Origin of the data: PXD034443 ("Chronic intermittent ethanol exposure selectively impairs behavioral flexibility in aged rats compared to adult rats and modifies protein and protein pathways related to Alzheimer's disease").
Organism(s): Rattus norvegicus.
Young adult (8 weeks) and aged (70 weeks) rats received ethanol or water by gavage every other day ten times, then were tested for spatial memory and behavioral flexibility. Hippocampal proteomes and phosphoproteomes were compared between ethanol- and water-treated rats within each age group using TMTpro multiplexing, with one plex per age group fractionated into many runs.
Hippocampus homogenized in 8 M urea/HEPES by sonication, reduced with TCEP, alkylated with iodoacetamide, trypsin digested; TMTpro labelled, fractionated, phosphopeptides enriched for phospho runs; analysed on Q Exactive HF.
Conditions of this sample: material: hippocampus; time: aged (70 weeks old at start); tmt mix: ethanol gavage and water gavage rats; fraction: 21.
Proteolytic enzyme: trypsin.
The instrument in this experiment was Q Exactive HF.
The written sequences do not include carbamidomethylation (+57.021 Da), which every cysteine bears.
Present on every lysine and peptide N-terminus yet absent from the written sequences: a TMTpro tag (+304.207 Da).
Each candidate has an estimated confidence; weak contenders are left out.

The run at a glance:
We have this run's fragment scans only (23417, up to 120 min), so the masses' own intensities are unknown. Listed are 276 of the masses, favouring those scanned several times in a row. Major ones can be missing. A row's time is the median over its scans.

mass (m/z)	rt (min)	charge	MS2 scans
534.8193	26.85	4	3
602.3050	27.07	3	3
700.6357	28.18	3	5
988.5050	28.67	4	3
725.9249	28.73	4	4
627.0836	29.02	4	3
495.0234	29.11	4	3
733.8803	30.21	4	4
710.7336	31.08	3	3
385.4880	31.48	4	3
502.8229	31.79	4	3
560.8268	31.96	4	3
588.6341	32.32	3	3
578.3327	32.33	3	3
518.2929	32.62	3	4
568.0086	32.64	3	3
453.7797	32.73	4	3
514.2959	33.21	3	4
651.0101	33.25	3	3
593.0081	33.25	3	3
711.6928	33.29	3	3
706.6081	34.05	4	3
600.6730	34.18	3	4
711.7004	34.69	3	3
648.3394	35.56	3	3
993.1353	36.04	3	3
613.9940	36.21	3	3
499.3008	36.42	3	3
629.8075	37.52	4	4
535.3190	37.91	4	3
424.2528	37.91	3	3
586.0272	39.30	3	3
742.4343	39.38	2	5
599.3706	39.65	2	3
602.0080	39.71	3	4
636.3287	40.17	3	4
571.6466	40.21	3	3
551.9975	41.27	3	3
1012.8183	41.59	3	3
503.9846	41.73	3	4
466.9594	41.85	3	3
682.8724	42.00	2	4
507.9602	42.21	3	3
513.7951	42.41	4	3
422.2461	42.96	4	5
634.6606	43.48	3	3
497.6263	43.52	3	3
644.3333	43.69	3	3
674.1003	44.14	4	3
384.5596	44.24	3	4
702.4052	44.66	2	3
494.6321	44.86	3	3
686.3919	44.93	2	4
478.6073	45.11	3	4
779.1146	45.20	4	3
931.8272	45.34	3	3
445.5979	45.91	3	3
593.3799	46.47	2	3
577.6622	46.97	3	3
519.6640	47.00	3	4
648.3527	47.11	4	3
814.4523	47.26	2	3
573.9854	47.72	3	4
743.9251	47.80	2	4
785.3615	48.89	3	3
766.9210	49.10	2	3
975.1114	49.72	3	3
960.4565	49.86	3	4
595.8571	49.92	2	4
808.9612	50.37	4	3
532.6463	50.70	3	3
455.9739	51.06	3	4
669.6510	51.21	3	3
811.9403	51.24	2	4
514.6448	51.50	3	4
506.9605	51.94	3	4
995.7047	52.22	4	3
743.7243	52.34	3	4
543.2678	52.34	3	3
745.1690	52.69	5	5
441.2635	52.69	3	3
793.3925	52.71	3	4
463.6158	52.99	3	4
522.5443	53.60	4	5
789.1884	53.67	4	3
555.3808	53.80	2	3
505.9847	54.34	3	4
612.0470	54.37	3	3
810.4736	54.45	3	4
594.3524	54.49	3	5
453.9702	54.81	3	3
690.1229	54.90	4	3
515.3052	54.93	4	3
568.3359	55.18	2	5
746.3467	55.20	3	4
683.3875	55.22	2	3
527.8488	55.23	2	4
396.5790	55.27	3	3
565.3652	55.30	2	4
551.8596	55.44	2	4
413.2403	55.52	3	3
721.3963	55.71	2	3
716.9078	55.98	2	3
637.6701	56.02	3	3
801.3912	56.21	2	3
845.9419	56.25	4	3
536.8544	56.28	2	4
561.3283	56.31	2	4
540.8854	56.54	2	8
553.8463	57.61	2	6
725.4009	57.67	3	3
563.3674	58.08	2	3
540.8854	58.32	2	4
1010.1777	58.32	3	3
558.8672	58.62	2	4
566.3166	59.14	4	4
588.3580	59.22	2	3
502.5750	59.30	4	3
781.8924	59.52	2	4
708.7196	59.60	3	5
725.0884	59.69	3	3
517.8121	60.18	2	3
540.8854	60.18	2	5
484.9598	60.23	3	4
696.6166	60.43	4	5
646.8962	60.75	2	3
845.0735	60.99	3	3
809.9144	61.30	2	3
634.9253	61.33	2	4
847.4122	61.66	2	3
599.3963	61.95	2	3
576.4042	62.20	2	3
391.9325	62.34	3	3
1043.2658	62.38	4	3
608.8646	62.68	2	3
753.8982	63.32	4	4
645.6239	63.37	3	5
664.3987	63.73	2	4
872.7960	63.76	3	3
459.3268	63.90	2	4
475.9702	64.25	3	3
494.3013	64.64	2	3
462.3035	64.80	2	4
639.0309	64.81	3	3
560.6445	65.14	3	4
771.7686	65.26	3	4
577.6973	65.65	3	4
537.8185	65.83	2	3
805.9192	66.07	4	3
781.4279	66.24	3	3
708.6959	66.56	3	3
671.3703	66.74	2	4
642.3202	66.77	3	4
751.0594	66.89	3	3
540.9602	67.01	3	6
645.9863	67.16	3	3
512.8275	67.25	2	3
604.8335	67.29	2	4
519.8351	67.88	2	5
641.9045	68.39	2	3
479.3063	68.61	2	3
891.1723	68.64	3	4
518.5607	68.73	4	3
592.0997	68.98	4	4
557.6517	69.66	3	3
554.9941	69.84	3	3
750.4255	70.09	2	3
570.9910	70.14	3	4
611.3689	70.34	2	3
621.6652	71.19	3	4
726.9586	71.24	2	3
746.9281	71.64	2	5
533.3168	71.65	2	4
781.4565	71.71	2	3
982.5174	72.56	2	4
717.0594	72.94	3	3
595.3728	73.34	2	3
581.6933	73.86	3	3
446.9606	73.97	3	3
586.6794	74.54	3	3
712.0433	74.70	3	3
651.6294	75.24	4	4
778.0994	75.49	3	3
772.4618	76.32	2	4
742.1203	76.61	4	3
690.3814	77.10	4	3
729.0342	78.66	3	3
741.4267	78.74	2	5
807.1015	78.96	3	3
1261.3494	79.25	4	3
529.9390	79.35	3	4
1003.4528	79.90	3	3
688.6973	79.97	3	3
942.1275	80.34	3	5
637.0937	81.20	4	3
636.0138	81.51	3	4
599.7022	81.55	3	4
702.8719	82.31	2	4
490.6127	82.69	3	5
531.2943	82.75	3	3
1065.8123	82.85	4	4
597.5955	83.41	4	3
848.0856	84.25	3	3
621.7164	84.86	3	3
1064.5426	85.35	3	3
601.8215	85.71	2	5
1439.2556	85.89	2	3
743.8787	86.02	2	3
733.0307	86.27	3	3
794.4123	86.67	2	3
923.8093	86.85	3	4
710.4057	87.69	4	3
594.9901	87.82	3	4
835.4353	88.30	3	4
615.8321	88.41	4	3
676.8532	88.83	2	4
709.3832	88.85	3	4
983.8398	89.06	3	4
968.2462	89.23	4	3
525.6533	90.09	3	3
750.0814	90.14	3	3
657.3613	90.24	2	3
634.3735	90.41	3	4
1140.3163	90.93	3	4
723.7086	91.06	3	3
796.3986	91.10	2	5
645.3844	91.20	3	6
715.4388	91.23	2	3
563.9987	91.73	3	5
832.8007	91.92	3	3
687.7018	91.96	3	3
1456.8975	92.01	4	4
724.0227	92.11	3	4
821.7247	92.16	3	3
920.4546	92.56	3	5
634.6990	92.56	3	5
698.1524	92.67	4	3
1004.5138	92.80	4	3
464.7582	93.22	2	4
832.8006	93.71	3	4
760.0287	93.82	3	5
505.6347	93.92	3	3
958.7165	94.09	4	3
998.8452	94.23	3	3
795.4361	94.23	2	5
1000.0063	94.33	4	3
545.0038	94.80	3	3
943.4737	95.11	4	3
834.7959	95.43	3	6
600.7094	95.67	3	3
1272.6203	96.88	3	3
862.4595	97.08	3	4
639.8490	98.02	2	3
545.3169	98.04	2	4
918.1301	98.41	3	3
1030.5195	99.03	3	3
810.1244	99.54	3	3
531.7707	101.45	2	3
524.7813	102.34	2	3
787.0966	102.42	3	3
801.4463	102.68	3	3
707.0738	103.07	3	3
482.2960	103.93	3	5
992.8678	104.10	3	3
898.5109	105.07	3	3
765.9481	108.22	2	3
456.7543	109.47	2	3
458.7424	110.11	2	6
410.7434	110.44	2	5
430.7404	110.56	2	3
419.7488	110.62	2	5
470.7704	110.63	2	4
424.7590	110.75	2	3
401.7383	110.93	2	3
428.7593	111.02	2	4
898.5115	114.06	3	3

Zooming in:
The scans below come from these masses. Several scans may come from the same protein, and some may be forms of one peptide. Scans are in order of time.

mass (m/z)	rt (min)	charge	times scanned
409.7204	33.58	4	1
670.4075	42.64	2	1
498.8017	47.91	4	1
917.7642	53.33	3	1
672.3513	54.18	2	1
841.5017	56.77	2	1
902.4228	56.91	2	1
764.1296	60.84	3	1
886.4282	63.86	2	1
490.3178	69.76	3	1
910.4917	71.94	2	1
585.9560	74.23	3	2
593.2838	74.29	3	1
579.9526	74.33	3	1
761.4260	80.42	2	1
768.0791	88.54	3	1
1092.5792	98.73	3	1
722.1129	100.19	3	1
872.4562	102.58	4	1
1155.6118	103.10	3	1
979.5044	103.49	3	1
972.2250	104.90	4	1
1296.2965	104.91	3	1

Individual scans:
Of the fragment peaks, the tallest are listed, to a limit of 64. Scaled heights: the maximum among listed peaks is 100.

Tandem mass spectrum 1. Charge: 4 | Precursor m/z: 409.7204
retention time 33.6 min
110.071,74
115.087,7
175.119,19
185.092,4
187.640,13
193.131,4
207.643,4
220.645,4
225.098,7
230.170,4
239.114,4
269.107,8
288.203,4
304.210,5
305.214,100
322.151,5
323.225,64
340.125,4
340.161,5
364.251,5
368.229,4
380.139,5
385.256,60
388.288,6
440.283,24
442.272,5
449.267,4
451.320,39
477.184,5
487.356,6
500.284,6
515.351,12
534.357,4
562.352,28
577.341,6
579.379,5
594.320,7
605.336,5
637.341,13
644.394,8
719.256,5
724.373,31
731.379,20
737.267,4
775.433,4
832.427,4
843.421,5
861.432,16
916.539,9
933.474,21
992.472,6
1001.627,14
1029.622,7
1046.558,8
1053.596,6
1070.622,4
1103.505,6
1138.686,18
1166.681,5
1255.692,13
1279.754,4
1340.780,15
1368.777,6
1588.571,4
Interpretation: PIEMHSHDPLR (prob. 0.99)
What each peak is: 305.21 cleaved tag, 110.07 immonium H, 385.26 y3, 724.37 y6, 731.38 b10++, 175.12 y1, 861.43 y7, 637.34 y5, 515.35 b2, 644.39 b3, 1103.51 y9-H2O, 992.47 y8, 487.36 a2, 500.28 y4, 843.42 y7-H2O, 477.18 internal HSHD, 368.23 y3-NH3, 775.43 b4, 193.13 y3++, 340.13 internal SHD, 288.20 y2

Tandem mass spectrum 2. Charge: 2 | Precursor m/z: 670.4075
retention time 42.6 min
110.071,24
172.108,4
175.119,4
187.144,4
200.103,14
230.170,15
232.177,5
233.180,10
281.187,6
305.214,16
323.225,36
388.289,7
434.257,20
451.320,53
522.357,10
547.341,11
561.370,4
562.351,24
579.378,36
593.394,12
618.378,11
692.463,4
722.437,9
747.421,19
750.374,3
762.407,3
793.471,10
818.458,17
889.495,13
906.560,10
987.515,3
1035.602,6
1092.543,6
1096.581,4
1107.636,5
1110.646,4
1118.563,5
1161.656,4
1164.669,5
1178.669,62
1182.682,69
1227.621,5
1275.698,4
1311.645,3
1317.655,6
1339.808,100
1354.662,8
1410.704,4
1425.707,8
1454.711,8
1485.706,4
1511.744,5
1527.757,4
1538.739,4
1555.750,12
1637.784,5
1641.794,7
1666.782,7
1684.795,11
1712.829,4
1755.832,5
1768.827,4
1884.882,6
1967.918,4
Interpretation: ELAEAAK (prob. 0.99)
What each peak is: 1339.81 parent, 451.32 y1, 434.26 b1, 747.42 b4, 818.46 b5, 305.21 cleaved tag, 889.50 b6, 593.39 y3, 618.38 b3, 547.34 b2, 522.36 y2, 793.47 y5, 906.56 y6, 722.44 y4

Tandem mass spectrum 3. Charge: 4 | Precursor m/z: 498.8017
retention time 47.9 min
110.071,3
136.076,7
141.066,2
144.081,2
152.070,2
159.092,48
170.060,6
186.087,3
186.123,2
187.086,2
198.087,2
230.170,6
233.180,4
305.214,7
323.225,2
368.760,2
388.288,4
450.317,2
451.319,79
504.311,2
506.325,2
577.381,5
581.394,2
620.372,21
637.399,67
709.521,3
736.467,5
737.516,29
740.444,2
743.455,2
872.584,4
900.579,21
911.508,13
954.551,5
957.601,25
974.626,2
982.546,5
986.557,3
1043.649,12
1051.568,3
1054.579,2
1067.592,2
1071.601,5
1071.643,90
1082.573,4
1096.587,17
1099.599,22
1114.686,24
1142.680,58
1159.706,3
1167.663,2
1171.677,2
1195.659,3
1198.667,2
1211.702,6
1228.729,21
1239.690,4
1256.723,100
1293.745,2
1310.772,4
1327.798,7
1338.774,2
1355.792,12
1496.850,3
Interpretation: KYGNANVWK (prob. 0.99)
What each peak is: 1256.72 b6, 1071.64 b4, 451.32 y1, 637.40 y2, 1142.68 b5, 159.09 immonium W, 737.52 b1, 957.60 b3, 1114.69 a5, 1228.73 a6, 900.58 b2, 620.37 y2-NH3, 1355.79 b7, 1043.65 a4, 136.08 immonium Y, 305.21 cleaved tag, 1327.80 a7, 736.47 y3, 1239.69 b6-NH3, 872.58 a2, 709.52 a1, 186.09 internal NA, 1338.77 b7-NH3

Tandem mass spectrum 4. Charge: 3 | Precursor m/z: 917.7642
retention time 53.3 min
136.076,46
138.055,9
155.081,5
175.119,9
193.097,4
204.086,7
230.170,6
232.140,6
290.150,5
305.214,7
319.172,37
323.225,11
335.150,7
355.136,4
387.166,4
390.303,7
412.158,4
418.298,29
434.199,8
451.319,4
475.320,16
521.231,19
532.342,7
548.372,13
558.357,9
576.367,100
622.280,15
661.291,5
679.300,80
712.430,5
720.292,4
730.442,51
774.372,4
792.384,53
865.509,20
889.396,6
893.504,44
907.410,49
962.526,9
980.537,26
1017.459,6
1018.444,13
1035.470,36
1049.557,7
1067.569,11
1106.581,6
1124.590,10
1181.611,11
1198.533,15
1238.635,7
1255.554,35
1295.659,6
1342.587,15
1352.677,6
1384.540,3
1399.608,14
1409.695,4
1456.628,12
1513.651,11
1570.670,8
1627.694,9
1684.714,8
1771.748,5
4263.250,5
Interpretation: IGTPGYSSGGGGGGSGYQDLGTSDSGR (prob. 0.99)
What each peak is: 576.37 b3, 679.30 y7, 792.38 y8, 730.44 b5, 907.41 y9, 136.08 immonium Y, 893.50 b6, 319.17 y3, 1035.47 y10, 1255.55 y12, 418.30 b1, 980.54 b7, 865.51 a6, 521.23 y5, 475.32 b2, 1198.53 y11, 1342.59 y13, 622.28 y6, 1399.61 y14, 1018.44 y10-NH3, 548.37 a3, 1456.63 y15, 1181.61 b10, 1067.57 b8, 1513.65 y16, 1124.59 b9, 558.36 b3-H2O, 962.53 b7-H2O, 1627.69 y18, 175.12 y1, 1684.71 y19, 434.20 y4, 1570.67 y17, 390.30 a1, 1238.64 b11, 1049.56 b8-H2O, 305.21 cleaved tag, 1106.58 b9-H2O, 1295.66 b12, 1017.46 y10-H2O, 1352.68 b13, 889.40 y9-H2O, 232.14 y2, 712.43 b5-H2O, 155.08 internal PG, 661.29 y7-H2O, 1771.75 y20, 774.37 y8-H2O, 1409.70 b14

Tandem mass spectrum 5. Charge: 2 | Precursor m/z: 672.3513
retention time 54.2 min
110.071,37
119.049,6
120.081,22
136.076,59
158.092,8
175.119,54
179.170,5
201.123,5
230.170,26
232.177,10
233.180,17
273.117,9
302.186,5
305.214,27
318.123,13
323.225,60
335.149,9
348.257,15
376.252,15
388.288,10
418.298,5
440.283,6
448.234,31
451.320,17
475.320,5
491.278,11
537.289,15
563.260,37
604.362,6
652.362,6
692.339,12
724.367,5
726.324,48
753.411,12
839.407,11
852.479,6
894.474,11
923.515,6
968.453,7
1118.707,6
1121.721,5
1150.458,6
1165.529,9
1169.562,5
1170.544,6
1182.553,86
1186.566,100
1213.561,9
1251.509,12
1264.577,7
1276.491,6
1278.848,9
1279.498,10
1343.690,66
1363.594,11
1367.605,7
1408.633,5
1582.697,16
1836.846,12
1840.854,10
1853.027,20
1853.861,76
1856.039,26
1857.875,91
Interpretation: AFETVAMDR (prob. 0.90)
What each peak is: 1343.69 parent, 175.12 y1, 305.21 cleaved tag, 120.08 immonium F, 348.26 a1, 376.25 b1, 753.41 b4, 692.34 y6, 273.12 y2-NH3, 158.09 y1-NH3, 968.45 y8, 652.36 b3, 923.52 b6, 852.48 b5

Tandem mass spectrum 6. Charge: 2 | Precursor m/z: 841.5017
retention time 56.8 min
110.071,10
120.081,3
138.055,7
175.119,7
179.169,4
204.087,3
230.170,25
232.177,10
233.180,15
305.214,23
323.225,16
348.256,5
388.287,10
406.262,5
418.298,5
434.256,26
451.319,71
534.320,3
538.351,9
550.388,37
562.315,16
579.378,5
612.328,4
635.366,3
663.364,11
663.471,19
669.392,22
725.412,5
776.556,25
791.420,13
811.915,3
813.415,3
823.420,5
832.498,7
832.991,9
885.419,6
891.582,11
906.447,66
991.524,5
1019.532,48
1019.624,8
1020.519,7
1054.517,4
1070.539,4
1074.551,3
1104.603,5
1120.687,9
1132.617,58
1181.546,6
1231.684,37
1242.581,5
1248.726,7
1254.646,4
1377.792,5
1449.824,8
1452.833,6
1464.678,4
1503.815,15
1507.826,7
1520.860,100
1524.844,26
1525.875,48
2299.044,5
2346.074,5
Interpretation: EQTQDLIVK (prob. 0.99)
What each peak is: 451.32 y1, 906.45 b5, 1132.62 b7, 1019.53 b6, 1231.68 b8, 550.39 y2, 434.26 b1, 776.56 y4, 305.21 cleaved tag, 663.47 y3, 562.32 b2, 791.42 b4, 663.36 b3, 891.58 y5, 832.99 parent-NH3++, 1120.69 y7, 832.50 parent-H2O++, 406.26 a1, 534.32 a2, 635.37 a3

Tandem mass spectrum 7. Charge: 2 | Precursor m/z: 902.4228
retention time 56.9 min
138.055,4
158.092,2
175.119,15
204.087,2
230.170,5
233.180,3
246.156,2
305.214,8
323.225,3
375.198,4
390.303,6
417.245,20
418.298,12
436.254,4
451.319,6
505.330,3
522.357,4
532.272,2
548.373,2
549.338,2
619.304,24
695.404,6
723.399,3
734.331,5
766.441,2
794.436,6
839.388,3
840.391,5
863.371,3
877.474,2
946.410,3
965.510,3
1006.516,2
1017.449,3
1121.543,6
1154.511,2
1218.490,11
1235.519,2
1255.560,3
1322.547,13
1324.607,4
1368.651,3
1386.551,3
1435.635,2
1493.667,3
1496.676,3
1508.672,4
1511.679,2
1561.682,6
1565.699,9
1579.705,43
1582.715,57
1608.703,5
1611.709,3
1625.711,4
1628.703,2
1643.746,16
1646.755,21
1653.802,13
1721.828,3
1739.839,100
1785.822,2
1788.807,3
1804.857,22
Interpretation: ISW[Dioxidation]AM[Oxidation]EDSDLER (prob. 0.90)
What each peak is: 619.30 y5, 417.25 y3, 175.12 y1, 1322.55 y11-CH4SO, 418.30 b1, 305.21 cleaved tag, 1121.54 b7-CH4SO, 794.44 b4, 695.40 a3, 390.30 a1, 734.33 y6, 723.40 b3, 1017.45 y9-CH4SO, 505.33 b2, 1611.71 b11-H2O, 863.37 y7, 946.41 y8-CH4SO, 1386.55 y11, 877.47 b5-CH4SO, 158.09 y1-NH3, 1006.52 b6-CH4SO, 532.27 y4, 766.44 a4, 1235.52 y10-CH4SO

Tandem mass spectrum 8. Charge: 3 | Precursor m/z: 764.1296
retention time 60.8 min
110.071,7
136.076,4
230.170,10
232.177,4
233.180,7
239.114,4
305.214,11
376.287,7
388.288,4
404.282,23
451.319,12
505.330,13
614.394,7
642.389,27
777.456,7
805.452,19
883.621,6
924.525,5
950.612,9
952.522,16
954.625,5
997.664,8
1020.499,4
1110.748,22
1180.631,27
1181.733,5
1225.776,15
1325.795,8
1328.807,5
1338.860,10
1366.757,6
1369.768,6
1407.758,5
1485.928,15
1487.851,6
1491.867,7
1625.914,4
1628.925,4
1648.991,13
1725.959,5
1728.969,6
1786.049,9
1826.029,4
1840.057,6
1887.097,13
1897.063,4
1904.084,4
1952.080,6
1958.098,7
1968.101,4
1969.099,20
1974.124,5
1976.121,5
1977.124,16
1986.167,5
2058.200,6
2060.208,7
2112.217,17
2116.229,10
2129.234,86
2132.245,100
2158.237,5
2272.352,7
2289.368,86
Interpretation: VTHYFIDLNKK (prob. 0.99)
What each peak is: 1180.63 b7, 642.39 b3, 404.28 b1, 1110.75 y4, 805.45 b4, 952.52 b5, 1225.78 y5, 1485.93 y7, 505.33 b2, 1887.10 y10, 1648.99 y8, 451.32 y1, 305.21 cleaved tag, 1338.86 y6, 1786.05 y9, 997.66 y3, 376.29 a1, 614.39 a3, 777.46 a4, 110.07 immonium H, 1840.06 b10, 883.62 y2, 924.53 a5, 1407.76 b9, 136.08 immonium Y

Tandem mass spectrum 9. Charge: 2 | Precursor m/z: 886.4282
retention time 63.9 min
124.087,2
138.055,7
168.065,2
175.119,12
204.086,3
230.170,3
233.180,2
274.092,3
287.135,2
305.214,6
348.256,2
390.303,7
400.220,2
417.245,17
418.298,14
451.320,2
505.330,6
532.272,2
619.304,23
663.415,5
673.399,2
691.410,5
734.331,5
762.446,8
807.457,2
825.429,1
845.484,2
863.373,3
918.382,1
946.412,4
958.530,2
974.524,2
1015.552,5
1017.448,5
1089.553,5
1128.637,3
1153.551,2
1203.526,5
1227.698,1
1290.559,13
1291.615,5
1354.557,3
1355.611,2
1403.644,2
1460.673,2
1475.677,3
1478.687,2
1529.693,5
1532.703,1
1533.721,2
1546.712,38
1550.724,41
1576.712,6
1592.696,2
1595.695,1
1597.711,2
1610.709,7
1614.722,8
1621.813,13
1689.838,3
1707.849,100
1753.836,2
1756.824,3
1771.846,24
Against scan 7, this peptide measures about 31.99 Da lighter. Shared peaks include that scan's b1, b2, y1, y3, y4, y5, y6 and y7. Moved by the same mass: that scan's b3 to 691.41, b4 to 762.45, y11 to 1354.56.
Interpretation: ISWAM[Oxidation]EDSDLER (prob. 0.99)
What each peak is: 1771.85 parent, 619.30 y5, 417.25 y3, 418.30 b1, 1290.56 y11-CH4SO, 175.12 y1, 762.45 b4, 390.30 a1, 305.21 cleaved tag, 505.33 b2, 1291.62 b9-CH4SO, 1089.55 b7-CH4SO, 663.42 a3, 1017.45 y9-CH4SO, 734.33 y6, 1203.53 y10-CH4SO, 691.41 b3, 946.41 y8-CH4SO, 863.37 y7, 1354.56 y11, 845.48 b5-CH4SO, 974.52 b6-CH4SO, 1355.61 b9, 532.27 y4, 673.40 b3-H2O, 400.22 y3-NH3, 1153.55 b7, 287.14 y2-NH3

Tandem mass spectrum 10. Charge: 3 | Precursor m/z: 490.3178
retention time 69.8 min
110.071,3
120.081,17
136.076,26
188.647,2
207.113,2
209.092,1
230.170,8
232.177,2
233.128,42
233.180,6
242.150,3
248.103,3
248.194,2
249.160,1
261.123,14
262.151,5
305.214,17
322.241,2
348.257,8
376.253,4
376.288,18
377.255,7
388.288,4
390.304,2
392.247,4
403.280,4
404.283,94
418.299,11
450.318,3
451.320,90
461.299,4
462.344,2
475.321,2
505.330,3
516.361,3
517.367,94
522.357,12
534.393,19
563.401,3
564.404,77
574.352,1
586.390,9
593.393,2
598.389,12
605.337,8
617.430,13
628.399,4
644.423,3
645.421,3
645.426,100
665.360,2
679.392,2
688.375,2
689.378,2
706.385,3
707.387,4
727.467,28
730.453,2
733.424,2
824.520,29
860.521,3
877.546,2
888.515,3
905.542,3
Interpretation: VLQPYLK (prob. 0.99)
What each peak is: 645.43 b3, 404.28 b1, 517.37 b2, 451.32 y1, 564.40 y2, 233.13 internal PY-CO, 824.52 y4, 727.47 y3, 136.08 immonium Y, 376.29 a1, 305.21 cleaved tag, 261.12 internal PY, 617.43 a3, 628.40 b3-NH3, 905.54 b5, 242.15 internal LQ, 888.52 b5-NH3, 877.55 a5

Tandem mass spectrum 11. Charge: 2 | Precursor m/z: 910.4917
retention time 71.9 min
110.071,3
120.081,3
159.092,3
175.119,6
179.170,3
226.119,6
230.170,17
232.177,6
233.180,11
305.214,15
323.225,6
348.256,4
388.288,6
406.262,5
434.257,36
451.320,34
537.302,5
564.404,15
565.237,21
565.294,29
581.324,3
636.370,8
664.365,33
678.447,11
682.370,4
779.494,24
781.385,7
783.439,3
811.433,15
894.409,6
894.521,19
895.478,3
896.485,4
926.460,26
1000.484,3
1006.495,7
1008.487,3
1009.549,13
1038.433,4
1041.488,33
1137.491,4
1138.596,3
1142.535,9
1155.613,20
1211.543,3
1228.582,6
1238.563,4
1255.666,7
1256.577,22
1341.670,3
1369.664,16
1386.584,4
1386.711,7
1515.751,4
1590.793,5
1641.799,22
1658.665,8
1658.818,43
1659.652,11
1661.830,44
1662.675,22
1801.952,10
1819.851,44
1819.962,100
Interpretation: EMVFDDTNLK (prob. 0.99)
What each peak is: 434.26 b1, 451.32 y1, 1041.49 b6, 664.37 b3, 565.29 b2, 926.46 b5, 779.49 y4, 1256.58 b8, 894.52 y5, 1369.66 b9, 811.43 b4, 305.21 cleaved tag, 564.40 y2, 1009.55 y6, 678.45 y3, 1142.54 b7, 636.37 a3, 1228.58 a8, 406.26 a1, 537.30 a2, 1238.56 b8-H2O, 1138.60 y7-H2O, 1341.67 a9, 120.08 immonium F, 783.44 a4
Likely co-fragmented peptide: EFTVNIMDTCER, charge 2, m/z 909.94; its peaks: 175.12 y1, 565.24 y4, 581.32 b2, 682.37 b3, 895.48 b5, 1038.43 y8

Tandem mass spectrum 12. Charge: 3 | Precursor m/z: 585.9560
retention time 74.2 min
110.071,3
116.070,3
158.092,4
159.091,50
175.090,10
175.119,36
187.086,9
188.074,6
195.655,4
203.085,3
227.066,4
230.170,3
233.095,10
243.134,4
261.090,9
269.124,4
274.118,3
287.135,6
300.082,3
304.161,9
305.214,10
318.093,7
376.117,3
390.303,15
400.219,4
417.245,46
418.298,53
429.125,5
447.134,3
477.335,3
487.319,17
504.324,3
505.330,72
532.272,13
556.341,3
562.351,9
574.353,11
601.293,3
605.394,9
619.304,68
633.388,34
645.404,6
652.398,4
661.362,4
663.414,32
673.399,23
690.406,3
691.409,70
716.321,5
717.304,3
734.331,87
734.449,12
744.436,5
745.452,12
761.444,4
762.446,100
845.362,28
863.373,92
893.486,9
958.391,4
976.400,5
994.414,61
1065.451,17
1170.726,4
Compared with scan 9, this peptide measures about 16.00 Da lighter. Shared peaks include that scan's b3, b4, y1, y3, y4, y5, y6 and y7.
Interpretation: ISWAMEDSDLER (prob. 0.99)
What each peak is: 762.45 b4, 863.37 y7, 734.33 y6, 505.33 b2, 691.41 b3, 619.30 y5, 994.41 y8, 418.30 b1, 159.09 immonium W, 417.25 y3, 175.12 y1, 663.41 a3, 845.36 y7-H2O, 673.40 b3-H2O, 487.32 b2-H2O, 1065.45 y9, 390.30 a1, 532.27 y4, 734.45 a4, 305.21 cleaved tag, 233.10 internal ME-CO, 175.09 internal AM-CO, 304.16 y2, 893.49 b5, 261.09 internal ME, 318.09 internal DSD, 287.14 y2-NH3, 976.40 y8-H2O, 744.44 b4-H2O, 716.32 y6-H2O, 158.09 y1-NH3, 400.22 y3-NH3, 243.13 internal LE, 717.30 y6-NH3, 203.09 internal AM, 447.13 internal EDSD, 477.34 a2, 601.29 y5-H2O, 274.12 internal SW, 376.12 internal MED, 300.08 internal DSD-H2O

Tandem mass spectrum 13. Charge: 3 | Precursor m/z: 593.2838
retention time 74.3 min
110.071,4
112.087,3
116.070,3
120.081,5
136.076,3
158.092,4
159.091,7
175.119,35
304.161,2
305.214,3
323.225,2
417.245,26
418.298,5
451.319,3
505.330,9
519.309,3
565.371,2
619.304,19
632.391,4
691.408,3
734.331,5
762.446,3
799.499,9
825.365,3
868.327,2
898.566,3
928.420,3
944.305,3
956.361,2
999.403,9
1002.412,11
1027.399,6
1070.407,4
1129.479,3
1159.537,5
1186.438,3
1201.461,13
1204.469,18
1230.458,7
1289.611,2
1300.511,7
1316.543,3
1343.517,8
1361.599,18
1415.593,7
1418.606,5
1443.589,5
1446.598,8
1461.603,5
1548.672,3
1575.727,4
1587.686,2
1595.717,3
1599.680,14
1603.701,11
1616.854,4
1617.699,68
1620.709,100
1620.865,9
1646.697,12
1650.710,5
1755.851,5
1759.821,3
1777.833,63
Compared with scan 12, the neutral mass is about 21.98 Da heavier. Shared peaks include scan 12's b2, b3, b4, y1, y2, y3, y5 and y6.
Interpretation: ISWAMEDSDLER with a sodium ion in place of a proton (+21.982 Da) (unlocalised) (prob. 0.90)
What each peak is: 1777.83 parent, 175.12 y1, 417.25 y3, 619.30 y5, 1361.60 b9, 505.33 b2, 1343.52 y11-NH3, 159.09 immonium W, 418.30 b1, 734.33 y6, 1159.54 b7, 1070.41 y9-NH3, 158.09 y1-NH3, 762.45 b4, 112.09 immonium R-NH3, 305.21 cleaved tag, 691.41 b3, 304.16 y2, 868.33 y7-NH3

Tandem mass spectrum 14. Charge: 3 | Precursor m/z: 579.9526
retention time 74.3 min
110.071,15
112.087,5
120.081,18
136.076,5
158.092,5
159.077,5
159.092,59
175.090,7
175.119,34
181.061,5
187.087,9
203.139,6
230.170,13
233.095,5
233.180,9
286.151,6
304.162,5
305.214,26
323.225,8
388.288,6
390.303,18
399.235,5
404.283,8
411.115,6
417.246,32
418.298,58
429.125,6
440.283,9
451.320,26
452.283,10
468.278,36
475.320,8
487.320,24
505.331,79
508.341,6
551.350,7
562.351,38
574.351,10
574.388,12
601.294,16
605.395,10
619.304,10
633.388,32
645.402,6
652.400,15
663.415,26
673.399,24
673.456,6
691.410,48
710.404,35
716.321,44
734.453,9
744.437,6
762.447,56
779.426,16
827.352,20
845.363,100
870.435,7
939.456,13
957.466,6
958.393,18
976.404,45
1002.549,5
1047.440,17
Interpretation: ISWAMEDS[Dehydrated]DLER (prob. 0.35); ISWAMED[Dehydrated]SDLER (prob. 0.25); ISWAMEDSD[Dehydrated]LER (prob. 0.25)
What each peak is for the leading candidate: 845.36 y7, 505.33 b2, 159.09 immonium W, 418.30 b1, 762.45 b4, 691.41 b3, 976.40 y8, 716.32 y6, 175.12 y1, 417.25 y3, 305.21 cleaved tag, 663.42 a3, 487.32 b2-H2O, 673.40 b3-H2O, 827.35 y7-H2O, 390.30 a1, 958.39 y8-H2O, 1047.44 y9, 601.29 y5, 734.45 a4, 286.15 y2-H2O, 429.13 internal EDS[Dehydrated]D, 744.44 b4-H2O, 304.16 y2, 399.24 y3-H2O, 112.09 immonium R-NH3, 158.09 y1-NH3

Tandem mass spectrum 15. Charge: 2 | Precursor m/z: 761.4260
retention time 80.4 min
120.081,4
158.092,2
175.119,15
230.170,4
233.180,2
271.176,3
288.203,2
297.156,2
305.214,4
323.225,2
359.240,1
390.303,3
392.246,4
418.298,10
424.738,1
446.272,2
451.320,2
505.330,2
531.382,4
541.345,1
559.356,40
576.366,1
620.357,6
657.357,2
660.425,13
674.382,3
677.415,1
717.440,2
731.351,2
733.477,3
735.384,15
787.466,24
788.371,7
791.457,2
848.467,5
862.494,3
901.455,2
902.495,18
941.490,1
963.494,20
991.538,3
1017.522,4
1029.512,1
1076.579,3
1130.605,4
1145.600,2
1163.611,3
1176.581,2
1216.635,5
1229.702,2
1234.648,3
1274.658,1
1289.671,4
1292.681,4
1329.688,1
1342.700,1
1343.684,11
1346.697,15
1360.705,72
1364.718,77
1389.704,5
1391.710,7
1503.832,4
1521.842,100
Interpretation: SLDDIDLSALR (prob. 0.99)
What each peak is: 1521.84 parent, 559.36 y5, 787.47 y7, 963.49 b6, 902.50 y8, 735.38 b4, 175.12 y1, 620.36 b3, 1216.64 b9-H2O, 848.47 b5, 1130.61 y10, 305.21 cleaved tag, 392.25 b1, 1017.52 y9, 271.18 y2-NH3, 1076.58 b7, 1163.61 b8, 674.38 y6, 1234.65 b9, 446.27 y4, 158.09 y1-NH3, 1145.60 b8-H2O, 505.33 b2, 657.36 y6-NH3, 288.20 y2, 359.24 y3, 541.35 y5-H2O

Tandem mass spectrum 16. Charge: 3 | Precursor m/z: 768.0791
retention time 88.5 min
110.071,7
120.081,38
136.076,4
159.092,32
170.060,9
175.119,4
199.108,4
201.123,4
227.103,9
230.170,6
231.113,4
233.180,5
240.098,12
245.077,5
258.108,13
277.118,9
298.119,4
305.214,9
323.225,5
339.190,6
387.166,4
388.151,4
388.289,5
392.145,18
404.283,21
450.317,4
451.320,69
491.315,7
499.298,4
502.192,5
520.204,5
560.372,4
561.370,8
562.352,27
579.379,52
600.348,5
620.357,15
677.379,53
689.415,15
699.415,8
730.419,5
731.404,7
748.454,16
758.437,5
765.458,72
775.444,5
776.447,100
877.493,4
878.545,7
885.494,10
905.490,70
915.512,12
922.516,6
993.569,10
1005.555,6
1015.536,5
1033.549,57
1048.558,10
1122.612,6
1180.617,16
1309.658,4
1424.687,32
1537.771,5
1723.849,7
Interpretation: VSEGVEQFEDIWQK (prob. 0.99)
What each peak is: 776.45 b5, 765.46 y3, 905.49 b6, 451.32 y1, 1033.55 b7, 677.38 b4, 579.38 y2, 120.08 immonium F, 1424.69 b10, 159.09 immonium W, 562.35 y2-NH3, 404.28 b1, 392.15 internal FED, 1180.62 b8, 748.45 a5, 620.36 b3, 258.11 internal EQ, 240.10 internal EQ-H2O, 993.57 y5, 277.12 internal FE, 305.21 cleaved tag, 561.37 y2-H2O, 1723.85 b12, 491.32 b2, 878.55 y4, 1005.56 a7, 1122.61 y6, 758.44 b5-H2O, 1015.54 b7-H2O, 520.20 internal QFED, 245.08 internal ED, 1537.77 b11, 877.49 a6, 1309.66 b9

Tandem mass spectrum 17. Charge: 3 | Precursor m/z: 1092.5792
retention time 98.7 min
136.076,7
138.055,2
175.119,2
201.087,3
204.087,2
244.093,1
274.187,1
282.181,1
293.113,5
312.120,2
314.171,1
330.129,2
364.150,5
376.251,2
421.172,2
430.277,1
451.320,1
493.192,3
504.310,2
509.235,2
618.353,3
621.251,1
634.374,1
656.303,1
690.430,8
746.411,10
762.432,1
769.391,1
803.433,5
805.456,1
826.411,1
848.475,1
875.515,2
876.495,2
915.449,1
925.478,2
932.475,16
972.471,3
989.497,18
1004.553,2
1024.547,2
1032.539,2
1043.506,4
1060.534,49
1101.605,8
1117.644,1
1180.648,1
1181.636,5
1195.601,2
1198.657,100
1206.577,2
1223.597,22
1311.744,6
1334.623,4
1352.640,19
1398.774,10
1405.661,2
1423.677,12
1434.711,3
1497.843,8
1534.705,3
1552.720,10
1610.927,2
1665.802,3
Interpretation: AQNQGEGAYEAELIVSIPPQADFIGVVR (prob. 0.99)
What each peak is: 1198.66 y11, 1060.53 b8, 1223.60 b9, 1352.64 b10, 989.50 b7, 932.48 b6, 1423.68 b11, 1398.77 y13, 746.41 b4, 1552.72 b12, 690.43 y6, 1101.61 y10, 1497.84 y14, 136.08 immonium Y, 1311.74 y12, 293.11 internal YE, 803.43 b5, 364.15 internal AYE, 1181.64 y11-NH3, 1334.62 b10-H2O, 1043.51 b8-NH3, 1665.80 b13, 618.35 b3, 493.19 internal YEAE, 1534.71 b12-H2O, 201.09 internal EA, 972.47 b7-NH3, 504.31 b2, 1405.66 b11-H2O, 876.50 y8, 330.13 internal EAE, 1206.58 b9-NH3, 1610.93 y15, 175.12 y1, 376.25 b1, 1004.55 y9, 421.17 internal EGAY, 1195.60 a9, 509.24 internal PPQAD, 312.12 internal EAE-H2O, 1032.54 a8, 430.28 y4, 314.17 internal AEL, 805.46 y7, 274.19 y2, 915.45 b6-NH3, 1180.65 y11-H2O, 244.09 internal GEG, 656.30 internal PPQADF

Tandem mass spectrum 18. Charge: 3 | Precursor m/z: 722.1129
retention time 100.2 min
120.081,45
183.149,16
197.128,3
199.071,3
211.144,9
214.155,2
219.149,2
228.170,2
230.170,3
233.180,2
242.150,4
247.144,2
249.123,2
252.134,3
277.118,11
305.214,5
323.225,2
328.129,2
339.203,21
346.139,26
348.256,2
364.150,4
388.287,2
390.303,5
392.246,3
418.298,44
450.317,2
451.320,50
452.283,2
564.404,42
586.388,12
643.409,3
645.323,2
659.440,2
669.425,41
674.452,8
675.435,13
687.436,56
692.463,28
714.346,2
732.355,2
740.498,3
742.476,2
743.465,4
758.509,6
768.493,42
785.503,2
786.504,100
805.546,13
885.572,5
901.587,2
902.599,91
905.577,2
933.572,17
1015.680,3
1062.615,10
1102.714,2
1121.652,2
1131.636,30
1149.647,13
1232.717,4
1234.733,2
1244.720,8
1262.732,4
Interpretation: LPATVFESLPLQIK (prob. 0.99)
What each peak is: 786.50 b5, 902.60 y5, 687.44 b4, 451.32 y1, 120.08 immonium F, 418.30 b1, 768.49 b5-H2O, 564.40 y2, 669.43 b4-H2O, 1131.64 b8-H2O, 692.46 y3, 346.14 internal FES-H2O, 339.20 internal PLQ, 933.57 b6, 183.15 internal LP-CO, 1149.65 b8, 675.44 y3-NH3, 805.55 y4, 586.39 b3, 277.12 internal FE, 1062.62 b7, 211.14 internal LP, 674.45 y3-H2O, 1244.72 b9-H2O, 758.51 a5, 305.21 cleaved tag, 885.57 y5-NH3, 390.30 a1, 364.15 internal FES, 1262.73 b9, 242.15 internal LQ, 1015.68 y6, 247.14 internal VF, 249.12 internal FE-CO, 1234.73 a9, 219.15 internal VF-CO, 1102.71 y7, 645.32 internal PATVFE, 905.58 a6, 659.44 a4, 214.16 internal LQ-CO, 1121.65 a8

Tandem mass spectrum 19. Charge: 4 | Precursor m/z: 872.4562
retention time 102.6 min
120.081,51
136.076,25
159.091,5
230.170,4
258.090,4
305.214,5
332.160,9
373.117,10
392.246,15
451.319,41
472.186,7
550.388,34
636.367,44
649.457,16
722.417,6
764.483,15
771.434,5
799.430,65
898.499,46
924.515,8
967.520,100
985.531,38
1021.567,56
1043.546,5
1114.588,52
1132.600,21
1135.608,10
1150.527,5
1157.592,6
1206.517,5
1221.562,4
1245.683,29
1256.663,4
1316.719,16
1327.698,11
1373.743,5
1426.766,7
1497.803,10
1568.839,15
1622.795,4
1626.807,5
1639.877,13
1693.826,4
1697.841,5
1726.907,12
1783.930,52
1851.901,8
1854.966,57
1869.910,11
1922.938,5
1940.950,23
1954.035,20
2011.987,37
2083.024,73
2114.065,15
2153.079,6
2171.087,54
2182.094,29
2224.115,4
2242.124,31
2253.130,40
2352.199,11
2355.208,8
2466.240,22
Interpretation: not identified

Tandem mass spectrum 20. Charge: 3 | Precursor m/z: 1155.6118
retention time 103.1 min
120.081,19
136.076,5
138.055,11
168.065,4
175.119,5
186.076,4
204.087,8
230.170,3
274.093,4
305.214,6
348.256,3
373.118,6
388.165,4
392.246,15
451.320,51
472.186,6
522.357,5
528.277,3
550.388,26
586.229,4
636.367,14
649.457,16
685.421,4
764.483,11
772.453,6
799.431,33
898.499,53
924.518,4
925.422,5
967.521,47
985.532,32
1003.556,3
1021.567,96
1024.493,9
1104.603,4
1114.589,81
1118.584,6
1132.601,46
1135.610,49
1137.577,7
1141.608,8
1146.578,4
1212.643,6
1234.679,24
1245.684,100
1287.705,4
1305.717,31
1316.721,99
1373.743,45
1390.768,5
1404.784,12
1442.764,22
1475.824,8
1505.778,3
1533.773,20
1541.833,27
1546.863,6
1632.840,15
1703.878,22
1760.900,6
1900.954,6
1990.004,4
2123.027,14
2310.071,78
Interpretation: SPFYVSFLAGCVAGSAAAVAVNPCDVVK (prob. 0.99)
What each peak is: 1245.68 b8, 1316.72 b9, 1021.57 y6, 1114.59 b7-H2O, 898.50 b5, 451.32 y1, 1135.61 y7, 967.52 b6-H2O, 1132.60 b7, 1373.74 b10, 799.43 b4, 985.53 b6, 1305.72 y9, 550.39 y2, 1234.68 y8, 1703.88 b13, 1533.77 b11, 120.08 immonium F, 649.46 y3, 392.25 b1, 1632.84 b12, 636.37 b3, 1404.78 y10, 764.48 y4, 1475.82 y11, 1900.95 b16-H2O, 1546.86 y12, 305.21 cleaved tag, 472.19 internal PCDV, 373.12 internal PCD, 1760.90 b14, 1118.58 y7-NH3, 136.08 immonium Y, 1104.60 a7, 1287.71 y9-H2O, 1990.00 b17, 388.17 internal AGCV, 924.52 y5, 1003.56 y6-H2O, 1505.78 a11

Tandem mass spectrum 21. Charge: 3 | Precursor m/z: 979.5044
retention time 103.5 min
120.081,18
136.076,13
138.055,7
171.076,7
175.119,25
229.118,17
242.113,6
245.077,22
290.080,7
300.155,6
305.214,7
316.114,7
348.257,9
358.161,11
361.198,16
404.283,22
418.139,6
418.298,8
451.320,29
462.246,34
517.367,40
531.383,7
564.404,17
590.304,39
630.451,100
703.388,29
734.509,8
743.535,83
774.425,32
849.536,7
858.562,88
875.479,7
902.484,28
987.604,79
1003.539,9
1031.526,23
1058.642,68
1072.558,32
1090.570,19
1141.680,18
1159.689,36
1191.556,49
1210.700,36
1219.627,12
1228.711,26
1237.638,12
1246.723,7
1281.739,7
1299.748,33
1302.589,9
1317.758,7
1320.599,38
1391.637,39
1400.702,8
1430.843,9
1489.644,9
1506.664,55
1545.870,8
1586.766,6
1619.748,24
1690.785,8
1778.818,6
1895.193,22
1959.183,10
Interpretation: VLILDEATSALDAECEQALQTWR (prob. 0.99)
What each peak is: 630.45 b3, 858.56 b5, 743.54 b4, 987.60 b6, 1058.64 b7, 1506.66 y12, 1191.56 y9, 517.37 b2, 1391.64 y11, 590.30 y4, 1320.60 y10, 1159.69 b8, 462.25 y3, 1299.75 b10-H2O, 774.43 y6, 703.39 y5, 902.48 y7, 1228.71 b9-H2O, 175.12 y1, 1619.75 y13, 1031.53 y8, 404.28 b1, 245.08 internal DE, 1141.68 b8-H2O, 229.12 internal LD, 361.20 y2, 358.16 internal LDE, 1302.59 y10-H2O, 1489.64 y12-NH3, 1430.84 b11, 1545.87 b12, 1690.79 y14, 1317.76 b10, 316.11 internal DEA, 290.08 internal EC, 305.21 cleaved tag, 1246.72 b9, 418.14 internal CEQ, 300.16 internal ALD

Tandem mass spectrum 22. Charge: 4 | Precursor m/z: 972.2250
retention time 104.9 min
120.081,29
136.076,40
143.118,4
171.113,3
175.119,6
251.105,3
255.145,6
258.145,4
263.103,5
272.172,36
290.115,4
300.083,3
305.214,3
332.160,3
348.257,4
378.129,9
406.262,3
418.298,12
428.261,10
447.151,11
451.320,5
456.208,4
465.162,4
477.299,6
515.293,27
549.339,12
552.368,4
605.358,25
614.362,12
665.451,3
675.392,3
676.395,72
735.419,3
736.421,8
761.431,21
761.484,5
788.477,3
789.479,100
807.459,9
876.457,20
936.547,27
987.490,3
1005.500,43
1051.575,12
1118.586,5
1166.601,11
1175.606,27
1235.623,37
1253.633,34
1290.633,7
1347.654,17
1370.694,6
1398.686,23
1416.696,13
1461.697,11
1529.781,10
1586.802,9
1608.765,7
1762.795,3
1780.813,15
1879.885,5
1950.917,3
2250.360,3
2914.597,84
Interpretation: TAQAIFDDSYLGYSVAVGDFNGDGIEDFVSGVPR (prob. 0.99)
What each peak is: 789.48 b5, 676.40 b4, 1005.50 y9, 136.08 immonium Y, 1235.62 b9-H2O, 272.17 y2, 1253.63 b9, 120.08 immonium F, 936.55 b6, 1175.61 y11, 515.29 y5, 605.36 b3, 1398.69 b10-H2O, 761.43 y7, 876.46 y8, 1347.65 y13, 1780.81 y17, 1416.70 b10, 614.36 y6, 1051.58 b7, 1166.60 b8, 1461.70 y14, 428.26 y4, 1529.78 b11, 1586.80 b12, 378.13 internal FDD, 1290.63 y12, 1608.77 y15, 175.12 y1, 477.30 b2, 255.15 y2-NH3, 1118.59 y10, 761.48 a5, 1879.89 y18, 263.10 internal FD, 258.15 internal SVA, 465.16 internal FDDS, 143.12 internal LG-CO, 1762.80 y17-H2O, 987.49 y9-H2O, 251.11 internal SY, 1950.92 y19, 171.11 internal LG, 406.26 b1, 305.21 cleaved tag

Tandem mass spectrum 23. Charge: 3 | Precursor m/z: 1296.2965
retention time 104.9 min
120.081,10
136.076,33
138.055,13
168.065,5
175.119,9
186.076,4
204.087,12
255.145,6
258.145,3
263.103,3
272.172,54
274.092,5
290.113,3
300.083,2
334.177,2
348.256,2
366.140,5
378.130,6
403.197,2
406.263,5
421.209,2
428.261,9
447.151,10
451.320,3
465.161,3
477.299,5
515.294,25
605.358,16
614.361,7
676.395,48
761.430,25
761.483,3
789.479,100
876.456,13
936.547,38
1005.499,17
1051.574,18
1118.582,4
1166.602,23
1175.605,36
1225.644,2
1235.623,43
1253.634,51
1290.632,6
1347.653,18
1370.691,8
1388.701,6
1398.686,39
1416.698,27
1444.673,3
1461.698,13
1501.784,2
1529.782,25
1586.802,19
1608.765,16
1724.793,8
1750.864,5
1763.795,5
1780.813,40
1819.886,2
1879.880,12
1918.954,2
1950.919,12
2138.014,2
Interpretation: TAQAIFDDSYLGYSVAVGDFNGDGIEDFVSGVPR isolated at M+1 (prob. 0.99)
What each peak is: 789.48 b5, 272.17 y2, 1253.63 b9, 676.40 b4, 1235.62 b9-H2O, 1780.81 y17, 1398.69 b10-H2O, 936.55 b6, 1175.61 y11, 136.08 immonium Y, 1416.70 b10, 515.29 y5, 1529.78 b11, 761.43 y7, 1166.60 b8, 1586.80 b12, 1051.57 b7, 1347.65 y13, 1005.50 y9, 605.36 b3, 1608.77 y15, 1461.70 y14, 876.46 y8, 1950.92 y19, 1879.88 y18, 120.08 immonium F, 428.26 y4, 175.12 y1, 614.36 y6, 1388.70 a10, 378.13 internal FDD, 255.15 y2-NH3, 1290.63 y12, 477.30 b2, 406.26 b1, 1763.80 y17-NH3, 1118.58 y10, 258.15 internal SVA, 465.16 internal FDDS, 761.48 a5, 263.10 internal FD, 1444.67 y14-NH3, 334.18 internal YLG, 421.21 internal SYLG, 1501.78 a11, 1819.89 b14-NH3, 1225.64 a9, 1918.95 b15-NH3

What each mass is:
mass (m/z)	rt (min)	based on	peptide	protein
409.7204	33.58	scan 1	PIEMHSHDPLR	Cog6
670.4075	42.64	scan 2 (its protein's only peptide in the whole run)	ELAEAAK	Atg16l1 (rests on one peptide)
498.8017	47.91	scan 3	KYGNANVWK	Ppp2ca (or a close relative)
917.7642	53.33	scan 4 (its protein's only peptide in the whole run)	IGTPGYSSGGGGGGSGYQDLGTSDSGR	Lzts3 (rests on one peptide)
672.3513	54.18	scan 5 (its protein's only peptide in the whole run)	AFETVAMDR	Hcn3 (rests on one peptide)
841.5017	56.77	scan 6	EQTQDLIVK	Cog6
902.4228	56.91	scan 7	ISW[Dioxidation]AM[Oxidation]EDSDLER	Phyhip
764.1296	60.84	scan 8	VTHYFIDLNKK	Phyhip
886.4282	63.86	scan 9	ISWAM[Oxidation]EDSDLER	Phyhip
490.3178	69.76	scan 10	VLQPYLK	Phyhip
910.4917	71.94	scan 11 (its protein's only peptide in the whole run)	EMVFDDTNLK	Ptpn1 (rests on one peptide)
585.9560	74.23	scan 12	ISWAMEDSDLER	Phyhip
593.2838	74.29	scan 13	ISWAMEDSDLER with a sodium ion in place of a proton (+21.982 Da); the site is not settled	Phyhip
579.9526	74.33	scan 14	ISWAMEDS[Dehydrated]DLER (site uncertain)	Phyhip
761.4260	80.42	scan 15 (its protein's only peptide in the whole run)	SLDDIDLSALR	Mink1 (rests on one peptide)
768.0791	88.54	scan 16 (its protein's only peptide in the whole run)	VSEGVEQFEDIWQK	Cnot3 (rests on one peptide)
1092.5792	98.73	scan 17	AQNQGEGAYEAELIVSIPPQADFIGVVR	Itgav
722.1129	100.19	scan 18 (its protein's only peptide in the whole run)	LPATVFESLPLQIK	Inpp4b (rests on one peptide)
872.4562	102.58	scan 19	unassigned	-
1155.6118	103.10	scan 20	SPFYVSFLAGCVAGSAAAVAVNPCDVVK	Slc25a22
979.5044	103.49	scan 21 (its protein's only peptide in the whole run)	VLILDEATSALDAECEQALQTWR	Tap2 (rests on one peptide)
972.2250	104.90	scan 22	TAQAIFDDSYLGYSVAVGDFNGDGIEDFVSGVPR	Itgav
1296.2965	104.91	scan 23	TAQAIFDDSYLGYSVAVGDFNGDGIEDFVSGVPR isolated at M+1	Itgav

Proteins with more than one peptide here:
- Scans 1 and 6: 2 peptides of Conserved oligomeric Golgi complex subunit 6 (Cog6, Q68FP9). These scans cover residues 127-135 and 296-306 of its 657 residues.
- Scans 7, 8, 9, 10, 12, 13 and 14: 3 peptides of Phytanoyl-CoA hydroxylase-interacting protein (Phyhip, Q568Z9). These scans cover residues 22-44 and 159-165 of its 330 residues.
- Scans 17, 22 and 23: 2 peptides of Integrin subunit alpha V (Itgav, F1LZX9). These scans cover residues 242-275 and 661-688 of its 1043 residues.